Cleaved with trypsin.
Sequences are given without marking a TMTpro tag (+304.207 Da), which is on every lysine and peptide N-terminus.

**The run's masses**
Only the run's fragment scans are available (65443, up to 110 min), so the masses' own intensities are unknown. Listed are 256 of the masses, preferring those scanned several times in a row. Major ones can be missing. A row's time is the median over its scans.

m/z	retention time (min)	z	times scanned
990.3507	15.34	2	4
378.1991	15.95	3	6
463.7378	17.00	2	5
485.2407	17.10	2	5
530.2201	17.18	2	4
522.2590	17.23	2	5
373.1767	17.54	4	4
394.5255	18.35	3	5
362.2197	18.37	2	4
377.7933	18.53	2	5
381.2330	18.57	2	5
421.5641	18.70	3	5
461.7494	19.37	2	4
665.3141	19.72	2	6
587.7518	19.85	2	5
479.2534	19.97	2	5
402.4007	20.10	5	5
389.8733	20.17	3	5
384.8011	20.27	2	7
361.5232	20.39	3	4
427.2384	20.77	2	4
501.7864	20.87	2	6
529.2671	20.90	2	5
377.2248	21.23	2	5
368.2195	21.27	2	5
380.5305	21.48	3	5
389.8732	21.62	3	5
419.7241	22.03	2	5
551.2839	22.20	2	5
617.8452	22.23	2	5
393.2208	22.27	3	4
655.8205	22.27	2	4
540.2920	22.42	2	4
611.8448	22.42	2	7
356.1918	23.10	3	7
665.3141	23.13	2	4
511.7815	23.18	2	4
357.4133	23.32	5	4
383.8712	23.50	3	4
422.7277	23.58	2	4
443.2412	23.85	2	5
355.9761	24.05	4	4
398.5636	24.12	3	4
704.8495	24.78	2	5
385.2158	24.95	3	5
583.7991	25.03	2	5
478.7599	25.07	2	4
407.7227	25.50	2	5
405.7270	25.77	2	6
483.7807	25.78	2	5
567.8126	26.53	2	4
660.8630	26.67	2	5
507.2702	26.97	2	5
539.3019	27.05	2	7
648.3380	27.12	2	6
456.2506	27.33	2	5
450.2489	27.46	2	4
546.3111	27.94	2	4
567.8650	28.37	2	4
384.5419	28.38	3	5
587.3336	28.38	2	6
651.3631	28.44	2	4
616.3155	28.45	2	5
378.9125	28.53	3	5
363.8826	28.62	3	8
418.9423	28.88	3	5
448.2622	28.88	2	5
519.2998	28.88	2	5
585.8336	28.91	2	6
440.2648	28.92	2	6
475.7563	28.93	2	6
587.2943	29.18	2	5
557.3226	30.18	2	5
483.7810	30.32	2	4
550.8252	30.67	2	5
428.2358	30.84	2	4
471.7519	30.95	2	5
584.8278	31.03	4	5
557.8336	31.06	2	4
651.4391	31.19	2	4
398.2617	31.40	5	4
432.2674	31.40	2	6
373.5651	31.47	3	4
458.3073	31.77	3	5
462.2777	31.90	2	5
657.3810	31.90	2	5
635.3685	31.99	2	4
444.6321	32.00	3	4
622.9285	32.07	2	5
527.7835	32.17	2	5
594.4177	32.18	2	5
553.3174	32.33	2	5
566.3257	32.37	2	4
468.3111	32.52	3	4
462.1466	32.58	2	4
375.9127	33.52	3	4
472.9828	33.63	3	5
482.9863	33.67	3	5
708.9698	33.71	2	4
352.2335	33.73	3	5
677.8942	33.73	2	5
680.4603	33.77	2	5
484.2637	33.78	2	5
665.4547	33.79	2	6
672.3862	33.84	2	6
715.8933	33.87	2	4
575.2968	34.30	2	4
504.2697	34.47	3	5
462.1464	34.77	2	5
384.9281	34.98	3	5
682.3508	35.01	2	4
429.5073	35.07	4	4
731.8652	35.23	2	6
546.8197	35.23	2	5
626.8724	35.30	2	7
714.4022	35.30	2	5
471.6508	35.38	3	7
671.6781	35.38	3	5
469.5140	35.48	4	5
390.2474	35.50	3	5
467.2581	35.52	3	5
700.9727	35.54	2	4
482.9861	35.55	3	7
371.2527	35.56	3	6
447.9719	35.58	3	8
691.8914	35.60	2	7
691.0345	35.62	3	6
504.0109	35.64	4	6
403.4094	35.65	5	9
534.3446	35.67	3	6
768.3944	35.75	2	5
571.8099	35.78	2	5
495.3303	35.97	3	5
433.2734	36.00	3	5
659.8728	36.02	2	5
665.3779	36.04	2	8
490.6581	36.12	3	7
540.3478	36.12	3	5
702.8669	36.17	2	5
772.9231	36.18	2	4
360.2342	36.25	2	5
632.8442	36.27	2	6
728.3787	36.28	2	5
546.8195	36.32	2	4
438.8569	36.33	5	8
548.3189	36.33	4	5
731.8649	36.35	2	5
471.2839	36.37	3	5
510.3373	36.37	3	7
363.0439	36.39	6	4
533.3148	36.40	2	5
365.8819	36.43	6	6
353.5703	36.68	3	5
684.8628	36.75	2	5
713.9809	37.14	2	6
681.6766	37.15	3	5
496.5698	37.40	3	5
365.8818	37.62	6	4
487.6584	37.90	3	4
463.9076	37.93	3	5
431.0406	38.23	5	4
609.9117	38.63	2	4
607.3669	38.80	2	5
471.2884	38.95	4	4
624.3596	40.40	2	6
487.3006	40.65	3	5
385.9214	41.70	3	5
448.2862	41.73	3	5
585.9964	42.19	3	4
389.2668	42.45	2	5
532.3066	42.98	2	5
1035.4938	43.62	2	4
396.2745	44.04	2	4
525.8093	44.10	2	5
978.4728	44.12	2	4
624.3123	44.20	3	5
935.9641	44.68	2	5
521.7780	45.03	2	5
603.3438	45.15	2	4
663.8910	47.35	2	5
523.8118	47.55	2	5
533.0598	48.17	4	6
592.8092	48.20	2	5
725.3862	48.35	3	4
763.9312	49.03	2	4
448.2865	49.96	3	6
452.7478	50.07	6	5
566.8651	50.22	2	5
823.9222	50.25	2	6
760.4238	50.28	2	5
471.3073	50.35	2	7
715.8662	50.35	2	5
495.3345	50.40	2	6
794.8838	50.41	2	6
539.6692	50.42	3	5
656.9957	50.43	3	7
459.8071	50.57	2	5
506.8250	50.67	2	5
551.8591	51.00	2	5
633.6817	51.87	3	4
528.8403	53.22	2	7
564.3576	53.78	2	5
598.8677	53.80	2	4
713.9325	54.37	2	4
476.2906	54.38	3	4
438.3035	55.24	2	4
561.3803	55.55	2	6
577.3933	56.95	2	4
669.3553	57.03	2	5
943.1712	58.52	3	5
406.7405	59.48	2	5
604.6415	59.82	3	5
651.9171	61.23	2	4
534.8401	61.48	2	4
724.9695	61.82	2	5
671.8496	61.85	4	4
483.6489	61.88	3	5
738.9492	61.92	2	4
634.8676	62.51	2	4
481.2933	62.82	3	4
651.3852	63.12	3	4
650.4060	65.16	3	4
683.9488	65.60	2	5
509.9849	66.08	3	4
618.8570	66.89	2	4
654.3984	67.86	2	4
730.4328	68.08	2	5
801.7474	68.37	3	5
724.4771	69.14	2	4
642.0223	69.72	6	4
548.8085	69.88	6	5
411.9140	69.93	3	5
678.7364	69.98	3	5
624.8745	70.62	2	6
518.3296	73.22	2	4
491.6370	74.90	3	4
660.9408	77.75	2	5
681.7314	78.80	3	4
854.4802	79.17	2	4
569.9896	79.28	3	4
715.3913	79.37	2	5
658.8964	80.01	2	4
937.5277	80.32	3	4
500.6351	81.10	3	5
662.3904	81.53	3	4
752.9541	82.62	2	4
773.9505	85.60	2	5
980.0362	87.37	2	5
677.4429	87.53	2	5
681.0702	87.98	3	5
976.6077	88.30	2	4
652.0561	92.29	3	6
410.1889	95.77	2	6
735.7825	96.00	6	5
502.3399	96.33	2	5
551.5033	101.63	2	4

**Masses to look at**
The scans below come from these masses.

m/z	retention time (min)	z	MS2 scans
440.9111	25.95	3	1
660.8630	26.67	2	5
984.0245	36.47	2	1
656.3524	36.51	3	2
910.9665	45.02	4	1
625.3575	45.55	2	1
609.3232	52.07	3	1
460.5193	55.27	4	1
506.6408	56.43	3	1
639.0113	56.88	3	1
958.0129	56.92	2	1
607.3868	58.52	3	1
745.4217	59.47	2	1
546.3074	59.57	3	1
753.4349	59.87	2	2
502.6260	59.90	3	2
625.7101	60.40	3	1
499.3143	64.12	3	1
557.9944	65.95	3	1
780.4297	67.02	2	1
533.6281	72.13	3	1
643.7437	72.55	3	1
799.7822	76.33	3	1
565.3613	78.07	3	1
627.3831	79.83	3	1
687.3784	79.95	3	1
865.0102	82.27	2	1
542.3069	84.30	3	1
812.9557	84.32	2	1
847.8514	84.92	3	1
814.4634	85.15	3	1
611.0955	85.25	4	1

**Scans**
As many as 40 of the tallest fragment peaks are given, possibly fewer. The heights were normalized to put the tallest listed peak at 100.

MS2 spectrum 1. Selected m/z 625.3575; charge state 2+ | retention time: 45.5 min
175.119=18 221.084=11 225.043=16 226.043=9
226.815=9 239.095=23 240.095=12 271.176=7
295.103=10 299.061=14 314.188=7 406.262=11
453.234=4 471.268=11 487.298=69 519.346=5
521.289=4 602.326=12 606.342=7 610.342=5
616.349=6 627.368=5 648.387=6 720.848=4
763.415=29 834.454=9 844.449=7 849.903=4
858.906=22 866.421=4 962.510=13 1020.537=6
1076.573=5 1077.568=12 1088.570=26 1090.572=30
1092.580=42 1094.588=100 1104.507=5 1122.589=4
Fragment assignments: 175.119 y1 +R, 487.298 y4 +AQI, 602.326 y5 +D, 844.449 y7 +IE, 406.262 b1 +T, 519.346 b2 +I, 648.387 b3 +E, 763.415 b4 +D, 834.454 b5 +A, 962.510 b6 +Q, 271.176 y2-NH3, 616.349 parent-H2O++
Putative peptide: TIEDAQIR
ID confidence: near certain

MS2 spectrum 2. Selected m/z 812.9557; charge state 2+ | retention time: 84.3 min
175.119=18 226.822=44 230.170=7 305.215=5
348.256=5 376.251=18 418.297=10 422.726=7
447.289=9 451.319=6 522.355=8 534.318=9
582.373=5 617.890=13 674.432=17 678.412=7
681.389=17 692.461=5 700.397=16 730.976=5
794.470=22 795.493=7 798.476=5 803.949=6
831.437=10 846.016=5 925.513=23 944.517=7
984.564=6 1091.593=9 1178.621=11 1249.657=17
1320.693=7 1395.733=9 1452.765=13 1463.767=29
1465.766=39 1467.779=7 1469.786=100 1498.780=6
Fragment assignments: 175.119 y1 +R, 700.397 y6, 831.437 y7 +M, 944.517 y8 +I, 1091.593 y9 +F, 1178.621 y10 +S, 1249.657 y11 +A, 376.251 b1 +A, 447.289 b2 +A, 534.318 b3 +S, 681.389 b4 +F, 794.470 b5 +I, 925.513 b6 +M, 348.256 a1, 803.949 parent-H2O++, 305.215 cleaved tag
Putative peptide: AASFIMPSIIDR
ID confidence: near certain

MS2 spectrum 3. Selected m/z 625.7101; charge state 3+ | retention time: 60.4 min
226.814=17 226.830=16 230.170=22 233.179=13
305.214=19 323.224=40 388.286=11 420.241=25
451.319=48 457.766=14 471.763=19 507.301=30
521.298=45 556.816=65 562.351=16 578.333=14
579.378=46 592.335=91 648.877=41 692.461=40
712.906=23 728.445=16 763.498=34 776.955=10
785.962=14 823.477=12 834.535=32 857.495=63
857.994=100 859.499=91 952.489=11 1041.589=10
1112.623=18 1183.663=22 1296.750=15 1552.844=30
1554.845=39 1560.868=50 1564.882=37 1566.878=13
Fragment assignments: 451.319 y1 +K, 692.461 y4 +AGL, 763.498 y5 +A, 834.535 y6 +A, 1041.589 b7, 1112.623 b8 +A, 1183.663 b9 +A, 305.214 cleaved tag
Putative peptide: LNE[Dehydrated]GLEVAAAGLK
ID confidence: long shot
Competing matches: LNEGLE[Dehydrated]VAAAGLK (long shot)
These differ only in where the modification sits.

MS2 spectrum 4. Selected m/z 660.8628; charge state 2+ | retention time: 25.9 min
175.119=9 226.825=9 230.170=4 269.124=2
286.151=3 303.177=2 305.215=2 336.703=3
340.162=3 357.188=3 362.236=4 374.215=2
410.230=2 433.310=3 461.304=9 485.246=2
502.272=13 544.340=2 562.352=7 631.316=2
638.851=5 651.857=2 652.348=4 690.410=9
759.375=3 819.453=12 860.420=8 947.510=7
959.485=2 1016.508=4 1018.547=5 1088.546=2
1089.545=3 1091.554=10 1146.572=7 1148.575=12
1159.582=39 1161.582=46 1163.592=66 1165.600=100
Fragment assignments: 175.119 y1 +R, 303.177 y2 +Q, 374.215 y3 +A, 502.272 y4 +Q, 631.316 y5 +E, 759.375 y6 +Q, 860.420 y7 +T, 959.485 y8 +V, 362.236 b1 +G, 461.304 b2 +V, 562.352 b3 +T, 690.410 b4 +Q, 819.453 b5 +E, 947.510 b6 +Q, 1018.547 b7 +A, 286.151 y2-NH3, 357.188 y3-NH3, 485.246 y4-NH3, 544.340 b3-H2O, 433.310 a2, 651.857 parent-H2O++, 652.348 parent-NH3++, 305.215 cleaved tag
Putative peptide: GVTQEQAQR
ID confidence: near certain

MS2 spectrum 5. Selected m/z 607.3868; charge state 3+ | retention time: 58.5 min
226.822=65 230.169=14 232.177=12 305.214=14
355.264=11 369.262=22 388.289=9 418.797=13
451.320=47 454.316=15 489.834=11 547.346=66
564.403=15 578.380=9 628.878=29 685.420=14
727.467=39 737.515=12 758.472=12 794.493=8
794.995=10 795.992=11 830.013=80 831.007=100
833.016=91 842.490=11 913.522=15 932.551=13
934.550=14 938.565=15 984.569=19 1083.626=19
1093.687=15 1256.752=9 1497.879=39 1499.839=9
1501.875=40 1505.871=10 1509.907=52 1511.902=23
Fragment assignments: 451.320 y1 +K, 564.403 y2 +L, 727.467 y3 +Y, 842.490 y4 +D, 984.569 y6 +AA, 737.515 b1 +K, 369.262 b1++, 418.797 b2++ +V, 454.316 b3++ +A, 489.834 b4++ +A, 1093.687 b5 +D, 547.346 b5++, 1256.752 b6 +Y, 628.878 b6++, 685.420 b7++ +L, 305.214 cleaved tag
Putative peptide: KVAADYLK
ID confidence: near certain

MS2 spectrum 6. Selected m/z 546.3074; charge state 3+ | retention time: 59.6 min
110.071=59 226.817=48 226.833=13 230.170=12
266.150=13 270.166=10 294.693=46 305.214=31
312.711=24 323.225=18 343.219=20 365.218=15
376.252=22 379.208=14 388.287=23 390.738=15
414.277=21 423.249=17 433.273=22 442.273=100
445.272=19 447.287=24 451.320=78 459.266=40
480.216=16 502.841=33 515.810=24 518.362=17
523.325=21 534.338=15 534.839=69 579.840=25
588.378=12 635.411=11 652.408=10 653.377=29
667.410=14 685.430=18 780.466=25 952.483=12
Fragment assignments: 451.320 y1 +K, 588.378 y2 +H, 294.693 y2++, 685.430 y3 +P, 343.219 y3++, 376.252 b1 +A, 952.483 b5, 110.071 immonium H, 305.214 cleaved tag
Putative peptide: AFWQDPHK
ID confidence: near certain

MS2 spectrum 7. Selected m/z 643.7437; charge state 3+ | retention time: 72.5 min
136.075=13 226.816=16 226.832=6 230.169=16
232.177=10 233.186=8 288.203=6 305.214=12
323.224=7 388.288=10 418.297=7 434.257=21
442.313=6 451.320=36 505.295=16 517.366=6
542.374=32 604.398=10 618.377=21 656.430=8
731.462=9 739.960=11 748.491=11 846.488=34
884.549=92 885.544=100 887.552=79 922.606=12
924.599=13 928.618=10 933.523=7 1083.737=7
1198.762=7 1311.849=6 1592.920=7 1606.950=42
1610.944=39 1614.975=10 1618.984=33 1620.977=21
Fragment assignments: 451.320 y1 +K, 442.313 y2++ +K, 1083.737 y4 +SL, 542.374 y4++, 1198.762 y5 +D, 1311.849 y6 +L, 656.430 y6++, 748.491 y8++ +AL, 434.257 b1 +E, 505.295 b2 +A, 618.377 b3 +L, 731.462 b4 +L, 846.488 b5 +D, 933.523 b6 +S, 739.960 b8++ +LK, 305.214 cleaved tag
Putative peptide: EALLDSLKK
ID confidence: near certain

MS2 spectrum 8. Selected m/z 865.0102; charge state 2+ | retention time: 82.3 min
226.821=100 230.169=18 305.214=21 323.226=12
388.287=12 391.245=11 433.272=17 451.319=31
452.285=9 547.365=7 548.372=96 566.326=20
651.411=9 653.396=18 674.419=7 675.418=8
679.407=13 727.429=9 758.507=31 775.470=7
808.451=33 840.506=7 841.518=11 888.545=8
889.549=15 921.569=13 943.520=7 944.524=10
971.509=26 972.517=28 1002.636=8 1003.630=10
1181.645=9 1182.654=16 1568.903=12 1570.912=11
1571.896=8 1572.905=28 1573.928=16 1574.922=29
Fragment assignments: 451.319 y1 +K, 548.372 y2 +P, 758.507 y4 +PL, 921.569 y5 +Y, 452.285 b1 +F, 566.326 b2 +N, 679.407 b3 +L, 808.451 b4 +E, 971.509 b5 +Y, 1181.645 b7 +PL, 651.411 a3, 943.520 a5, 305.214 cleaved tag, 972.517 b5 isotope
Putative peptide: FNLEYPLPK
ID confidence: near certain

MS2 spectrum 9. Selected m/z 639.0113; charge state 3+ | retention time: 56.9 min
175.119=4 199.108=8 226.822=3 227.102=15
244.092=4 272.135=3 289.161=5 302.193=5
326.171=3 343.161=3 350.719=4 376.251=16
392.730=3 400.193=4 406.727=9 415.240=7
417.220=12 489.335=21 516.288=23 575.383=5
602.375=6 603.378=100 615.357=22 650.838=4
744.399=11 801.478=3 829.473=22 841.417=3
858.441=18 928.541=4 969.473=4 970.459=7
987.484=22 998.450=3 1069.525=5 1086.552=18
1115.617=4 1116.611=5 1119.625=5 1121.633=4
Fragment assignments: 175.119 y1 +R, 289.161 y2 +N, 417.220 y3 +Q, 516.288 y4 +V, 615.357 y5 +V, 744.399 y6 +E, 858.441 y7 +N, 987.484 y8 +E, 1086.552 y9 +V, 376.251 b1 +A, 489.335 b2 +L, 603.378 b3 +N, 829.473 b5 +PE, 928.541 b6 +V, 272.135 y2-NH3, 400.193 y3-NH3, 841.417 y7-NH3, 969.473 y8-H2O, 970.459 y8-NH3, 1069.525 y9-NH3, 575.383 a3, 801.478 a5, 199.108 internal-PE-CO, 227.102 internal-PE, 244.092 internal-EN, 326.171 internal-PEV, 343.161 internal-VEN
Putative peptide: ALNPEVENEVVQNR
ID confidence: near certain

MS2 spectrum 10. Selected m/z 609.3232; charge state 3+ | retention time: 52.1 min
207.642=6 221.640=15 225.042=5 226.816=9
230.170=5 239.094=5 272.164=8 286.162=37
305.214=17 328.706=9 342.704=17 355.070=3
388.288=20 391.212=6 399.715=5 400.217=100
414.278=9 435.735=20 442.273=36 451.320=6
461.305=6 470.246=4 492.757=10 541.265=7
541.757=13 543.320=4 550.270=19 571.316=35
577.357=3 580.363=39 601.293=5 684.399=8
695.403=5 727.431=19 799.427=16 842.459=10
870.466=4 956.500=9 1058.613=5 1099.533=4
Fragment assignments: 580.363 y2 +KE, 727.431 y3 +F, 842.459 y4 +D, 956.500 y5 +N, 442.273 b1 +H, 221.640 b1++, 571.316 b2 +E, 286.162 b2++, 684.399 b3 +L, 342.704 b3++, 799.427 b4 +D, 400.217 b4++, 870.466 b5 +A, 435.735 b5++, 492.757 b6++ +N, 1099.533 b7 +D, 550.270 b7++, 391.212 b4-H2O++, 541.265 b7-H2O++, 541.757 b7-NH3++, 414.278 a1, 543.320 a2, 695.403 internal-DFK, 305.214 cleaved tag
Putative peptide: HELDANDFKE
ID confidence: near certain

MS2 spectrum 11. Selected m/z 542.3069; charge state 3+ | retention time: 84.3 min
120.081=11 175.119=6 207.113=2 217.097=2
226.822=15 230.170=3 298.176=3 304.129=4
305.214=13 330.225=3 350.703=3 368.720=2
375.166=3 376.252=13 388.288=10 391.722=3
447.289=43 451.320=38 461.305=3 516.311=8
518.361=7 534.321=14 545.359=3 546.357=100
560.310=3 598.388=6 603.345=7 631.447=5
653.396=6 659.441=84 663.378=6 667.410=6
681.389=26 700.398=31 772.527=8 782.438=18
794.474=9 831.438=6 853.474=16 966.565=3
The same neutral mass as scan 2, at another charge and at about the same time. Shared peaks include scan 2's b1, b2, b3, b4, b5, y1, y6 and y7.
Fragment assignments: 175.119 y1 +R, 516.311 y4 +IID, 603.345 y5 +S, 700.398 y6 +P, 350.703 y6++, 831.438 y7 +M, 376.252 b1 +A, 447.289 b2 +A, 534.321 b3 +S, 681.389 b4 +F, 794.474 b5 +I, 663.378 b4-H2O, 653.396 a4, 298.176 internal-PSI, 120.081 immonium F, 305.214 cleaved tag
Putative peptide: AASFIMPSIIDR
ID confidence: near certain

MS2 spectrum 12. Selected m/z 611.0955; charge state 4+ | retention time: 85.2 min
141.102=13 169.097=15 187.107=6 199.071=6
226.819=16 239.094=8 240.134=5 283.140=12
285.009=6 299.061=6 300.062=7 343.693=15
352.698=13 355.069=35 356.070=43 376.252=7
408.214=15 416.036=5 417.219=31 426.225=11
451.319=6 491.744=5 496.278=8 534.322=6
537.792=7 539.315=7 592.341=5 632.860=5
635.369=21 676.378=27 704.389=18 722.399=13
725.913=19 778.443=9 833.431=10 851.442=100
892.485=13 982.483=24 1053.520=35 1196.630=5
Fragment assignments: 451.319 y1 +K, 632.860 y8++, 676.378 y9++ +S, 725.913 y10++ +V, 539.315 b2 +FS, 778.443 b5 +APA, 892.485 b6 +N, 592.341 b3-H2O
Putative peptide: FSAPANVVSSILNDDRK
ID confidence: very likely

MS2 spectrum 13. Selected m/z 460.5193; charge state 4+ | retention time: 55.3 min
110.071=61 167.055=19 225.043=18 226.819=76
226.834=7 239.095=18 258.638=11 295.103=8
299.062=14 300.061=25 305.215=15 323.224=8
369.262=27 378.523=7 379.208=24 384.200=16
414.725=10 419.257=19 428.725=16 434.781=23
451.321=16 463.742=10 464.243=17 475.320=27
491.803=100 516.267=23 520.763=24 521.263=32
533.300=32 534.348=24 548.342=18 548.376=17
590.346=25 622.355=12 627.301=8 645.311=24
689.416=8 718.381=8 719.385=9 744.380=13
Fragment assignments: 379.208 y3 +GFR, 516.267 y4 +H, 258.638 y4++, 645.311 y5 +E, 744.380 y6 +V, 369.262 b1++ +K, 434.781 b2++ +M, 491.803 b3++ +N, 548.342 b4++ +L, 627.301 y5-H2O, 110.071 immonium H, 305.215 cleaved tag
Putative peptide: KMNLVEHGFR
ID confidence: near certain

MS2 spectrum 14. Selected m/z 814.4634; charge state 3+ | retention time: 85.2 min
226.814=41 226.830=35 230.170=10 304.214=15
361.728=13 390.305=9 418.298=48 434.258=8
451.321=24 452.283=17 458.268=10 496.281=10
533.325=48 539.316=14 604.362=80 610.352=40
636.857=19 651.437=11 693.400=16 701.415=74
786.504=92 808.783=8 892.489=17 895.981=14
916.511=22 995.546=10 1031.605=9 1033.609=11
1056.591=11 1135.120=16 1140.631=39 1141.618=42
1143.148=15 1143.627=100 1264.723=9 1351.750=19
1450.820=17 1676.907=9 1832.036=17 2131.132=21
The same neutral mass as scan 12, in a different charge state and at about the same time. Shared peaks include scan 12's b2, b6 and y1.
Fragment assignments: 451.321 y1 +K, 304.214 y2++ +R, 361.728 y3++ +D, 1264.723 y8, 1351.750 y9 +S, 1450.820 y10 +V, 1832.036 y14, 916.511 y14++, 995.546 y16++ +SA, 452.283 b1 +F, 539.316 b2 +S, 610.352 b3 +A, 892.489 b6 +PAN, 808.783 parent-NH3+++
Putative peptide: FSAPANVVSSILNDDRK
ID confidence: very likely

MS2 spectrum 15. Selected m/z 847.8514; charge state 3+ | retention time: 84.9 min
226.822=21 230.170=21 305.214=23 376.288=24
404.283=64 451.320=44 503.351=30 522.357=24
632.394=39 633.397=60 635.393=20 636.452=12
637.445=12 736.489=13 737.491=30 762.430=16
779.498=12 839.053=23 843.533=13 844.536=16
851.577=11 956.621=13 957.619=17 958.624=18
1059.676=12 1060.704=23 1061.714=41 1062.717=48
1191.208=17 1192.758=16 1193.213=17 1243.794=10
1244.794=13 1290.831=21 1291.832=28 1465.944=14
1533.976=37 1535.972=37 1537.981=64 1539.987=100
Fragment assignments: 451.320 y1 +K, 762.430 b4, 305.214 cleaved tag
Putative peptide: TIDQITNVVEQIKK
ID confidence: toss-up

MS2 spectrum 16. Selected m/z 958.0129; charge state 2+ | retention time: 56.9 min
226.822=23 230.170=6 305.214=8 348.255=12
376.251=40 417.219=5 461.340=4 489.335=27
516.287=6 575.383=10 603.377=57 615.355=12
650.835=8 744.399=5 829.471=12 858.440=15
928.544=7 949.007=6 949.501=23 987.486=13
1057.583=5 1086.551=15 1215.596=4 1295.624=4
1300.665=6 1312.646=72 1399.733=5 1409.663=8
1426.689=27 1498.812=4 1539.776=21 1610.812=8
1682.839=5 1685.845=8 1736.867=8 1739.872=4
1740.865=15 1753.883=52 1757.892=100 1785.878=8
Same neutral mass as scan 9, in a different charge state and at about the same time. The peaks in common include scan 9's b6, y3, y4, y5, y6, y7, y8 and y9.
Fragment assignments: 417.219 y3 +QNR, 516.287 y4 +V, 615.355 y5 +V, 744.399 y6 +E, 858.440 y7 +N, 987.486 y8 +E, 1086.551 y9 +V, 1215.596 y10 +E, 1312.646 y11 +P, 1426.689 y12 +N, 1539.776 y13 +L, 376.251 b1 +A, 489.335 b2 +L, 603.377 b3 +N, 829.471 b5 +PE, 928.544 b6 +V, 1057.583 b7 +E, 1300.665 b9 +NE, 1399.733 b10 +V, 1498.812 b11 +V, 1295.624 y11-NH3, 1409.663 y12-NH3, 348.255 a1, 461.340 a2, 575.383 a3, 949.007 parent-H2O++, 949.501 parent-NH3++, 305.214 cleaved tag
Putative peptide: ALNPEVENEVVQNR
ID confidence: near certain

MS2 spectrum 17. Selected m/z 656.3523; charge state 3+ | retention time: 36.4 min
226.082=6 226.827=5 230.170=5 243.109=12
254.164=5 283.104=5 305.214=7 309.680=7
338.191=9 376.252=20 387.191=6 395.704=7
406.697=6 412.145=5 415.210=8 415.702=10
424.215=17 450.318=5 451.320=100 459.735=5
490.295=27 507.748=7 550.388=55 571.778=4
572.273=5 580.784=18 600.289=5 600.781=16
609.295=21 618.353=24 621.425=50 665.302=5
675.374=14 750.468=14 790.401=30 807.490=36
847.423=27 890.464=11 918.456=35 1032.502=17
Fragment assignments: 451.320 y1 +K, 550.388 y2 +V, 621.425 y3 +A, 750.468 y4 +E, 807.490 y5 +G, 376.252 b1 +A, 490.295 b2 +N, 618.353 b3 +Q, 675.374 b4 +G, 790.401 b5 +D, 847.423 b6 +G, 918.456 b7 +A, 1032.502 b8 +N, 890.464 a7, 243.109 internal-NQ, 305.214 cleaved tag
Putative peptide: ANQGDGANQGEAVK
ID confidence: near certain

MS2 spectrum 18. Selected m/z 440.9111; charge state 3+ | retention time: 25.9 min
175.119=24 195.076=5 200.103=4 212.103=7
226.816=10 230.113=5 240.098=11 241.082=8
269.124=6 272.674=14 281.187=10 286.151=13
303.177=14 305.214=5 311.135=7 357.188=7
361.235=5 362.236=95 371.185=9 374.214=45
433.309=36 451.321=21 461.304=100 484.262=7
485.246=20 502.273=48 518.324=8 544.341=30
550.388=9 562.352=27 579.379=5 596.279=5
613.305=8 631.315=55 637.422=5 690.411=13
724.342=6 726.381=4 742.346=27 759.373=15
The same neutral mass as scan 4, at another charge and at about the same time. Recurring here: that scan's b3, b4, y1, y2, y3, y4, y5 and y6.
Fragment assignments: 175.119 y1 +R, 303.177 y2 +Q, 374.214 y3 +A, 502.273 y4 +Q, 631.315 y5 +E, 759.373 y6 +Q, 362.236 b1 +G, 461.304 b2 +V, 562.352 b3 +T, 690.411 b4 +Q, 286.151 y2-NH3, 357.188 y3-NH3, 484.262 y4-H2O, 485.246 y4-NH3, 613.305 y5-H2O, 742.346 y6-NH3, 371.185 y6-H2O++, 544.341 b3-H2O, 433.309 a2, 200.103 internal-QA, 212.103 internal-TQ-H2O, 230.113 internal-TQ, 305.214 cleaved tag
Putative peptide: GVTQEQAQR
ID confidence: near certain

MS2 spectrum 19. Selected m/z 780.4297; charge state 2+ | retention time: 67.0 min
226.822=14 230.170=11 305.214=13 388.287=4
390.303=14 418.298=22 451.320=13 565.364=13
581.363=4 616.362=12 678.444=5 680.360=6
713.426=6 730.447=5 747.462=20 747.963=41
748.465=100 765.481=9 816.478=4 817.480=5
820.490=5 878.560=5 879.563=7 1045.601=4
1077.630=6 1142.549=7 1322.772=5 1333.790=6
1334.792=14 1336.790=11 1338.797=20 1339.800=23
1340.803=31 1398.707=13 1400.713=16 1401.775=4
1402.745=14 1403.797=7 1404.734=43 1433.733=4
Fragment assignments: 1142.549 y9, 418.298 b1 +L, 581.363 b2 +Y, 390.303 a1, 305.214 cleaved tag
Putative peptide: LYLNSFNQTR
ID confidence: toss-up

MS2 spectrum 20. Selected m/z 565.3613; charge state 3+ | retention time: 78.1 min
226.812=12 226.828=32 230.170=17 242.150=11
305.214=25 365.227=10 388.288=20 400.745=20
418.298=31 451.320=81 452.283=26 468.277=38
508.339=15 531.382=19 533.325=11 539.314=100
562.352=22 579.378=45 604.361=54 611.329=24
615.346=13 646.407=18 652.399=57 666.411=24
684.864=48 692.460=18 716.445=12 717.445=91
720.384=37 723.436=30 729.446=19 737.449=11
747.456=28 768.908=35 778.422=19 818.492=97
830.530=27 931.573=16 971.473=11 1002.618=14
Fragment assignments: 451.320 y1 +K, 579.378 y2 +Q, 692.460 y3 +L, 418.298 b1 +I, 531.382 b2 +L, 646.407 b3 +N[Deamidated], 747.456 b4 +T, 818.492 b5 +A, 931.573 b6 +L, 1002.618 b7 +A, 562.352 y2-NH3, 729.446 b4-H2O, 305.214 cleaved tag
Putative peptide: ILN[Deamidated]TALALQK
ID confidence: near certain

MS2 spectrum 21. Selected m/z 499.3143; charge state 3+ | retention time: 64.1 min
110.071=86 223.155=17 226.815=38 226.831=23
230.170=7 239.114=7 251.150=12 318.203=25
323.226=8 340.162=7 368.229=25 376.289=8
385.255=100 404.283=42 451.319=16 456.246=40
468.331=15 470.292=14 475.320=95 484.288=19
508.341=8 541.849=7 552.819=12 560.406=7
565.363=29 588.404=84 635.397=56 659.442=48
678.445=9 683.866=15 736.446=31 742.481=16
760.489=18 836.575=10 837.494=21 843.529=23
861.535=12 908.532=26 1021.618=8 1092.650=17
Fragment assignments: 385.255 y3 +PLR, 635.397 y5 +HL, 318.203 y5++, 736.446 y6 +T, 837.494 y7 +T, 908.532 y8 +A, 1021.618 y9 +L, 1092.650 y10 +A, 404.283 b1 +V, 475.320 b2 +A, 588.404 b3 +L, 659.442 b4 +A, 760.489 b5 +T, 861.535 b6 +T, 368.229 y3-NH3, 742.481 b5-H2O, 843.529 b6-H2O, 376.289 a1, 560.406 a3, 223.155 internal-HL-CO, 239.114 internal-TH, 251.150 internal-HL, 340.162 internal-TTH, 110.071 immonium H
Putative peptide: VALATTHLPLR
ID confidence: near certain

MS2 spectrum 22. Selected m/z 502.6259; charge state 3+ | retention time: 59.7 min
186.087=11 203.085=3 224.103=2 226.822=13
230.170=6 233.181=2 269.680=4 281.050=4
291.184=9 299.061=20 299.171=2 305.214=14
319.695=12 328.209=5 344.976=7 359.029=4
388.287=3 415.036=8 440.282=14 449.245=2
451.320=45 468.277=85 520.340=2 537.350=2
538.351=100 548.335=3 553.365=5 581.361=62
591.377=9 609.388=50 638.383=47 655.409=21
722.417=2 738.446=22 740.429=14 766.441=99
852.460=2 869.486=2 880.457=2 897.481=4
Fragment assignments: 451.320 y1 +K, 538.351 y2 +S, 269.680 y2++, 609.388 y3 +A, 740.429 y4 +M, 468.277 b1 +Y, 581.361 b2 +L, 638.383 b3 +G, 766.441 b4 +Q, 897.481 b5 +M, 520.340 y2-H2O, 591.377 y3-H2O, 722.417 y4-H2O, 880.457 b5-NH3, 440.282 a1, 553.365 a2, 738.446 a4, 869.486 a5, 186.087 internal-GQ, 203.085 internal-MA, 299.171 internal-LGQ, 305.214 cleaved tag
Putative peptide: YLGQMASK
ID confidence: near certain

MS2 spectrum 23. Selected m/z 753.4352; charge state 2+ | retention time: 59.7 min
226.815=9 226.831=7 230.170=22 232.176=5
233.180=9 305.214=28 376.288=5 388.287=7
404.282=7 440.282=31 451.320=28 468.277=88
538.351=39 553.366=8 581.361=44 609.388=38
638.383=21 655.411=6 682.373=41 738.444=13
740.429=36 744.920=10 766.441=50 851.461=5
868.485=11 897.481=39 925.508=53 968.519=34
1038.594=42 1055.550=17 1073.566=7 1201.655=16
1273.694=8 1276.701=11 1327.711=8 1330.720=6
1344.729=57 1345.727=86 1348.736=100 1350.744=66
The same neutral mass as scan 22, at another charge and at about the same time. The peaks in common include scan 22's b2, b3, b4, b5, y1, y2, y3 and y4.
Fragment assignments: 451.320 y1 +K, 538.351 y2 +S, 609.388 y3 +A, 740.429 y4 +M, 868.485 y5 +Q, 925.508 y6 +G, 1038.594 y7 +L, 468.277 b1 +Y, 581.361 b2 +L, 638.383 b3 +G, 766.441 b4 +Q, 897.481 b5 +M, 968.519 b6 +A, 1055.550 b7 +S, 851.461 y5-NH3, 440.282 a1, 553.366 a2, 738.444 a4, 744.920 parent-NH3++, 305.214 cleaved tag
Putative peptide: YLGQMASK
ID confidence: near certain

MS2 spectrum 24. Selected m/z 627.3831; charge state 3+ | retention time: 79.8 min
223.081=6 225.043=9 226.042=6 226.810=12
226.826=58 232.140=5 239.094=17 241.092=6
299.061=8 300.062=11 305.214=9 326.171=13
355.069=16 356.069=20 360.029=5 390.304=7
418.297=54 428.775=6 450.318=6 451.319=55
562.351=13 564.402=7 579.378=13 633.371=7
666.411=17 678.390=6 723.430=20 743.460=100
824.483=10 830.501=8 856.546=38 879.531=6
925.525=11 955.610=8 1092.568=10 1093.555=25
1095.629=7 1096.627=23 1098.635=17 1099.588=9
Fragment assignments: 451.319 y1 +K, 579.378 y2 +Q, 666.411 y3 +S, 723.430 y4 +G, 824.483 y5 +T, 925.525 y6 +T, 418.297 b1 +I, 743.460 b4 +PLD, 856.546 b5 +I, 955.610 b6 +V, 562.351 y2-NH3, 390.304 a1, 326.171 internal-PLD, 305.214 cleaved tag
Putative peptide: IPLDIVTTGSQK
ID confidence: near certain

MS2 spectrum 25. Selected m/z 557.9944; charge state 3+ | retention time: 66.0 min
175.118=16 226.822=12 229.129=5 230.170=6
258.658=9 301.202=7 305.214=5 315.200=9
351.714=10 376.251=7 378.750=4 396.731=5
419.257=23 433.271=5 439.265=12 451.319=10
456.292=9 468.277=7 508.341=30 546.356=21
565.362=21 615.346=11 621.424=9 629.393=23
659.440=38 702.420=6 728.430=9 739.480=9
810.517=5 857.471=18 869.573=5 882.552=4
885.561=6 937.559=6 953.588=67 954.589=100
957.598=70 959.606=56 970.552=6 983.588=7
Fragment assignments: 451.319 y1 +K, 508.341 y2 +G, 565.362 y3 +G, 702.420 y4 +H, 351.714 y4++, 468.277 b1 +Y, 615.346 b2 +F, 728.430 b3 +I, 857.471 b4 +E, 970.552 b5 +L, 305.214 cleaved tag
Putative peptide: YFIELHGGK
ID confidence: near certain
Probable second peptide in the scan: AGILPIAR, charge 2, m/z 557.87; its peaks: 175.118 y1, 433.271 b2, 456.292 y4, 546.356 b3, 659.440 b4, 739.480 y7, 869.573 b6

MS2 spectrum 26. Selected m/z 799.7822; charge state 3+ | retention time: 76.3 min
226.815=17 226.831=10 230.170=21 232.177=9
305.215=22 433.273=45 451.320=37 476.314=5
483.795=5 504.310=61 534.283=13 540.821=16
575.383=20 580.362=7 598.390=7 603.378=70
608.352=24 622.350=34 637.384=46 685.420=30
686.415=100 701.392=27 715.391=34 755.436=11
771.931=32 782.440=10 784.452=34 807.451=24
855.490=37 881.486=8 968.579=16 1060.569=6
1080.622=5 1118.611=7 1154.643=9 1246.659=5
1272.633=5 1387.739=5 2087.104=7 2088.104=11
Fragment assignments: 451.320 y1 +K, 580.362 y2 +E, 637.384 y3 +G, 784.452 y4 +F, 855.490 y5 +A, 968.579 y6 +L, 1154.643 y7 +W, 534.283 b2 +ND, 483.795 b3++ +K, 1080.622 b4 +N, 540.821 b4++, 622.350 b5++ +Y, 715.391 b6++ +W, 771.931 b7++ +L, 807.451 b8++ +A, 305.215 cleaved tag
Putative peptide: NDKNYWLAFGEK
ID confidence: near certain

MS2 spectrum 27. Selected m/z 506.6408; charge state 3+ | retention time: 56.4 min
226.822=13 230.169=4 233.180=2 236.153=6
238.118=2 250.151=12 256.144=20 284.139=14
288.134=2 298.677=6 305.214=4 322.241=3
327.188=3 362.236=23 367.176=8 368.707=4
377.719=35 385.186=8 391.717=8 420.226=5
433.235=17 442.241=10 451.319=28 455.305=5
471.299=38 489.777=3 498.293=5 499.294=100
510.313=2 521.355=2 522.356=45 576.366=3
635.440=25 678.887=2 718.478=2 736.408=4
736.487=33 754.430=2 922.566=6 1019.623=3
Fragment assignments: 451.319 y1 +K, 522.356 y2 +A, 635.440 y3 +L, 736.487 y4 +T, 922.566 y5 +W, 1019.623 y6 +P, 510.313 y6++, 362.236 b1 +G, 499.294 b2 +H, 250.151 b2++, 298.677 b3++ +P, 391.717 b4++ +W, 442.241 b5++ +T, 718.478 y4-H2O, 433.235 b5-H2O++, 489.777 b6-H2O++, 471.299 a2, 256.144 internal-PW-CO, 284.139 internal-PW, 288.134 internal-WT, 367.176 internal-PWT-H2O, 385.186 internal-PWT, 305.214 cleaved tag
Putative peptide: GHPWTLAK
ID confidence: near certain

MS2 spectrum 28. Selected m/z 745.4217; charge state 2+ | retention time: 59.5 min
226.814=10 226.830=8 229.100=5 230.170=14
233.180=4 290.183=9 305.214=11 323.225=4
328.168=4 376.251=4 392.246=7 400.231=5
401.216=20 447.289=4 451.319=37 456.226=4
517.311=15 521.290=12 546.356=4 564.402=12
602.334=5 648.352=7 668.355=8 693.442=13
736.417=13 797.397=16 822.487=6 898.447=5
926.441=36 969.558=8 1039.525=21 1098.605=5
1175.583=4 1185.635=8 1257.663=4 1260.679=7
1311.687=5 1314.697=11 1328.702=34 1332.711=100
Fragment assignments: 451.319 y1 +K, 564.402 y2 +I, 693.442 y3 +E, 822.487 y4 +E, 969.558 y5 +F, 1098.605 y6 +E, 392.246 b1 +S, 521.290 b2 +E, 668.355 b3 +F, 797.397 b4 +E, 926.441 b5 +E, 1039.525 b6 +I, 898.447 a5, 736.417 parent-H2O++, 305.214 cleaved tag
Putative peptide: SEFEEIK
ID confidence: near certain

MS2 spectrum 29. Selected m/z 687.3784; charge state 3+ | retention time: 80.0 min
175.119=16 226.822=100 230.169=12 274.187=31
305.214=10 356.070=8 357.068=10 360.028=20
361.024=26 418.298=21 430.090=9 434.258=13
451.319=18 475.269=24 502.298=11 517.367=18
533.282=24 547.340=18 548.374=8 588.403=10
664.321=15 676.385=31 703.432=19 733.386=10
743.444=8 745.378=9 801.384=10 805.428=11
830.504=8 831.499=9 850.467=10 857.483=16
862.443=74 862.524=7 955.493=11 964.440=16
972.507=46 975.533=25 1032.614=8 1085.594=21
Fragment assignments: no assignments
Putative peptide: no reliable match

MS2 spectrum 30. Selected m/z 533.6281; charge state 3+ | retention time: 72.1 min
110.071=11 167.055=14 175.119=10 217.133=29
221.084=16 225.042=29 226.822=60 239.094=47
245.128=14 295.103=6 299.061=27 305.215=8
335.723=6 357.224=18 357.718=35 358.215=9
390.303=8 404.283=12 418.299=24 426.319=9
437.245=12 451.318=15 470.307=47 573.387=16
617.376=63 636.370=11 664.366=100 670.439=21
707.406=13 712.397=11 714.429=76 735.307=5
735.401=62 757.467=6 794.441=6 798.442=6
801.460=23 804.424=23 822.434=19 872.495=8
Fragment assignments: no assignments
Putative peptide: none found

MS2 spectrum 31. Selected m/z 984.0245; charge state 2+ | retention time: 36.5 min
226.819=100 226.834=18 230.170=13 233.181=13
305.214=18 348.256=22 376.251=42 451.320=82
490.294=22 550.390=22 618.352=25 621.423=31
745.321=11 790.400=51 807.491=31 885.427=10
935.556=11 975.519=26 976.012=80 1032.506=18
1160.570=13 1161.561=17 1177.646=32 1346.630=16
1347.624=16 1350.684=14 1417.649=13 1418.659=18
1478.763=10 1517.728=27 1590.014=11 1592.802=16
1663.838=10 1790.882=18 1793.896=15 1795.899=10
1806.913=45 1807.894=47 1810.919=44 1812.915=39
Same neutral mass as scan 17, at another charge and at about the same time. The peaks in common include that scan's b2, b3, b5, b8, y1, y2, y3 and y5.
Fragment assignments: 451.320 y1 +K, 550.390 y2 +V, 621.423 y3 +A, 807.491 y5 +GE, 935.556 y6 +Q, 1177.646 y9 +GAN, 376.251 b1 +A, 490.294 b2 +N, 618.352 b3 +Q, 790.400 b5 +GD, 1032.506 b8 +GAN, 1160.570 b9 +Q, 1346.630 b11 +GE, 1417.649 b12 +A, 348.256 a1, 975.519 parent-NH3++, 305.214 cleaved tag, 1347.624 b11 isotope, 1418.659 b12 isotope
Putative peptide: ANQGDGANQGEAVK
ID confidence: near certain

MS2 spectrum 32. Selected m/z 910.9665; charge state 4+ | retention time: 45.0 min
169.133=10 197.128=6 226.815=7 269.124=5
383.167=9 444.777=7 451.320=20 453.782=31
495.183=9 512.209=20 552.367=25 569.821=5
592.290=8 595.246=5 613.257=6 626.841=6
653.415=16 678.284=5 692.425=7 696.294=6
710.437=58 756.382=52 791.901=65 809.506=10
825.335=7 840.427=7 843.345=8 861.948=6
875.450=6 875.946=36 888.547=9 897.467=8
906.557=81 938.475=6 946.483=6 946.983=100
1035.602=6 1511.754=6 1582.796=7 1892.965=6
Fragment assignments: 451.320 y1 +K, 552.367 y2 +T, 653.415 y3 +T, 710.437 y4 +G, 809.506 y5 +V, 906.557 y6 +P, 453.782 y6++, 1035.602 y7 +E, 592.290 b3 +GDD, 569.821 b5++ +NK, 626.841 b6++ +N, 1511.754 b9 +SGD, 756.382 b9++, 1582.796 b10 +A, 791.901 b10++, 840.427 b11++ +P, 875.946 b12++ +A, 1892.965 b14 +AA, 946.983 b14++, 692.425 y4-H2O, 888.547 y6-H2O, 444.777 y6-H2O++, 938.475 b14-NH3++, 169.133 internal-PV-CO, 197.128 internal-PV, 269.124 internal-PGN, 383.167 internal-PGNN, 512.209 internal-PGNNE, 613.257 internal-PGNNET
Putative peptide: GDDNKNSGDAPAAAPGNNETTEPVGTTK
ID confidence: near certain

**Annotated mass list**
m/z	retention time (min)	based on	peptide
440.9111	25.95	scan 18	GVTQEQAQR
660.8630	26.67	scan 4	GVTQEQAQR
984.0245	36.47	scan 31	ANQGDGANQGEAVK
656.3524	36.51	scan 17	ANQGDGANQGEAVK
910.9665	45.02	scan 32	GDDNKNSGDAPAAAPGNNETTEPVGTTK
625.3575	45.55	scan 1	TIEDAQIR
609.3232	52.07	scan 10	HELDANDFKE
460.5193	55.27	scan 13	KMNLVEHGFR
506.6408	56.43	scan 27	GHPWTLAK
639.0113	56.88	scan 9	ALNPEVENEVVQNR
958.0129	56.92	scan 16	ALNPEVENEVVQNR
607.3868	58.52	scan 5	KVAADYLK
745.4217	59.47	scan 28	SEFEEIK
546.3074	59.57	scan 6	AFWQDPHK
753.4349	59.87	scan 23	YLGQMASK
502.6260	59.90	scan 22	YLGQMASK
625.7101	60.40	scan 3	LNE[Dehydrated]GLEVAAAGLK (only a guess)
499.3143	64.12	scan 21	VALATTHLPLR
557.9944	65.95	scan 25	YFIELHGGK
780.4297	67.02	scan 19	LYLNSFNQTR (uncertain)
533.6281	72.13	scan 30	not assigned
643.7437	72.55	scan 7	EALLDSLKK
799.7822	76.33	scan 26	NDKNYWLAFGEK
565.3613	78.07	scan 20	ILN[Deamidated]TALALQK
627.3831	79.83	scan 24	IPLDIVTTGSQK
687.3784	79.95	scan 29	not assigned
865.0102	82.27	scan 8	FNLEYPLPK
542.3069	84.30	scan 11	AASFIMPSIIDR
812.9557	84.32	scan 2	AASFIMPSIIDR
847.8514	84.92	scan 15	TIDQITNVVEQIKK (uncertain)
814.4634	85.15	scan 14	FSAPANVVSSILNDDRK
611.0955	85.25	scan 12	FSAPANVVSSILNDDRK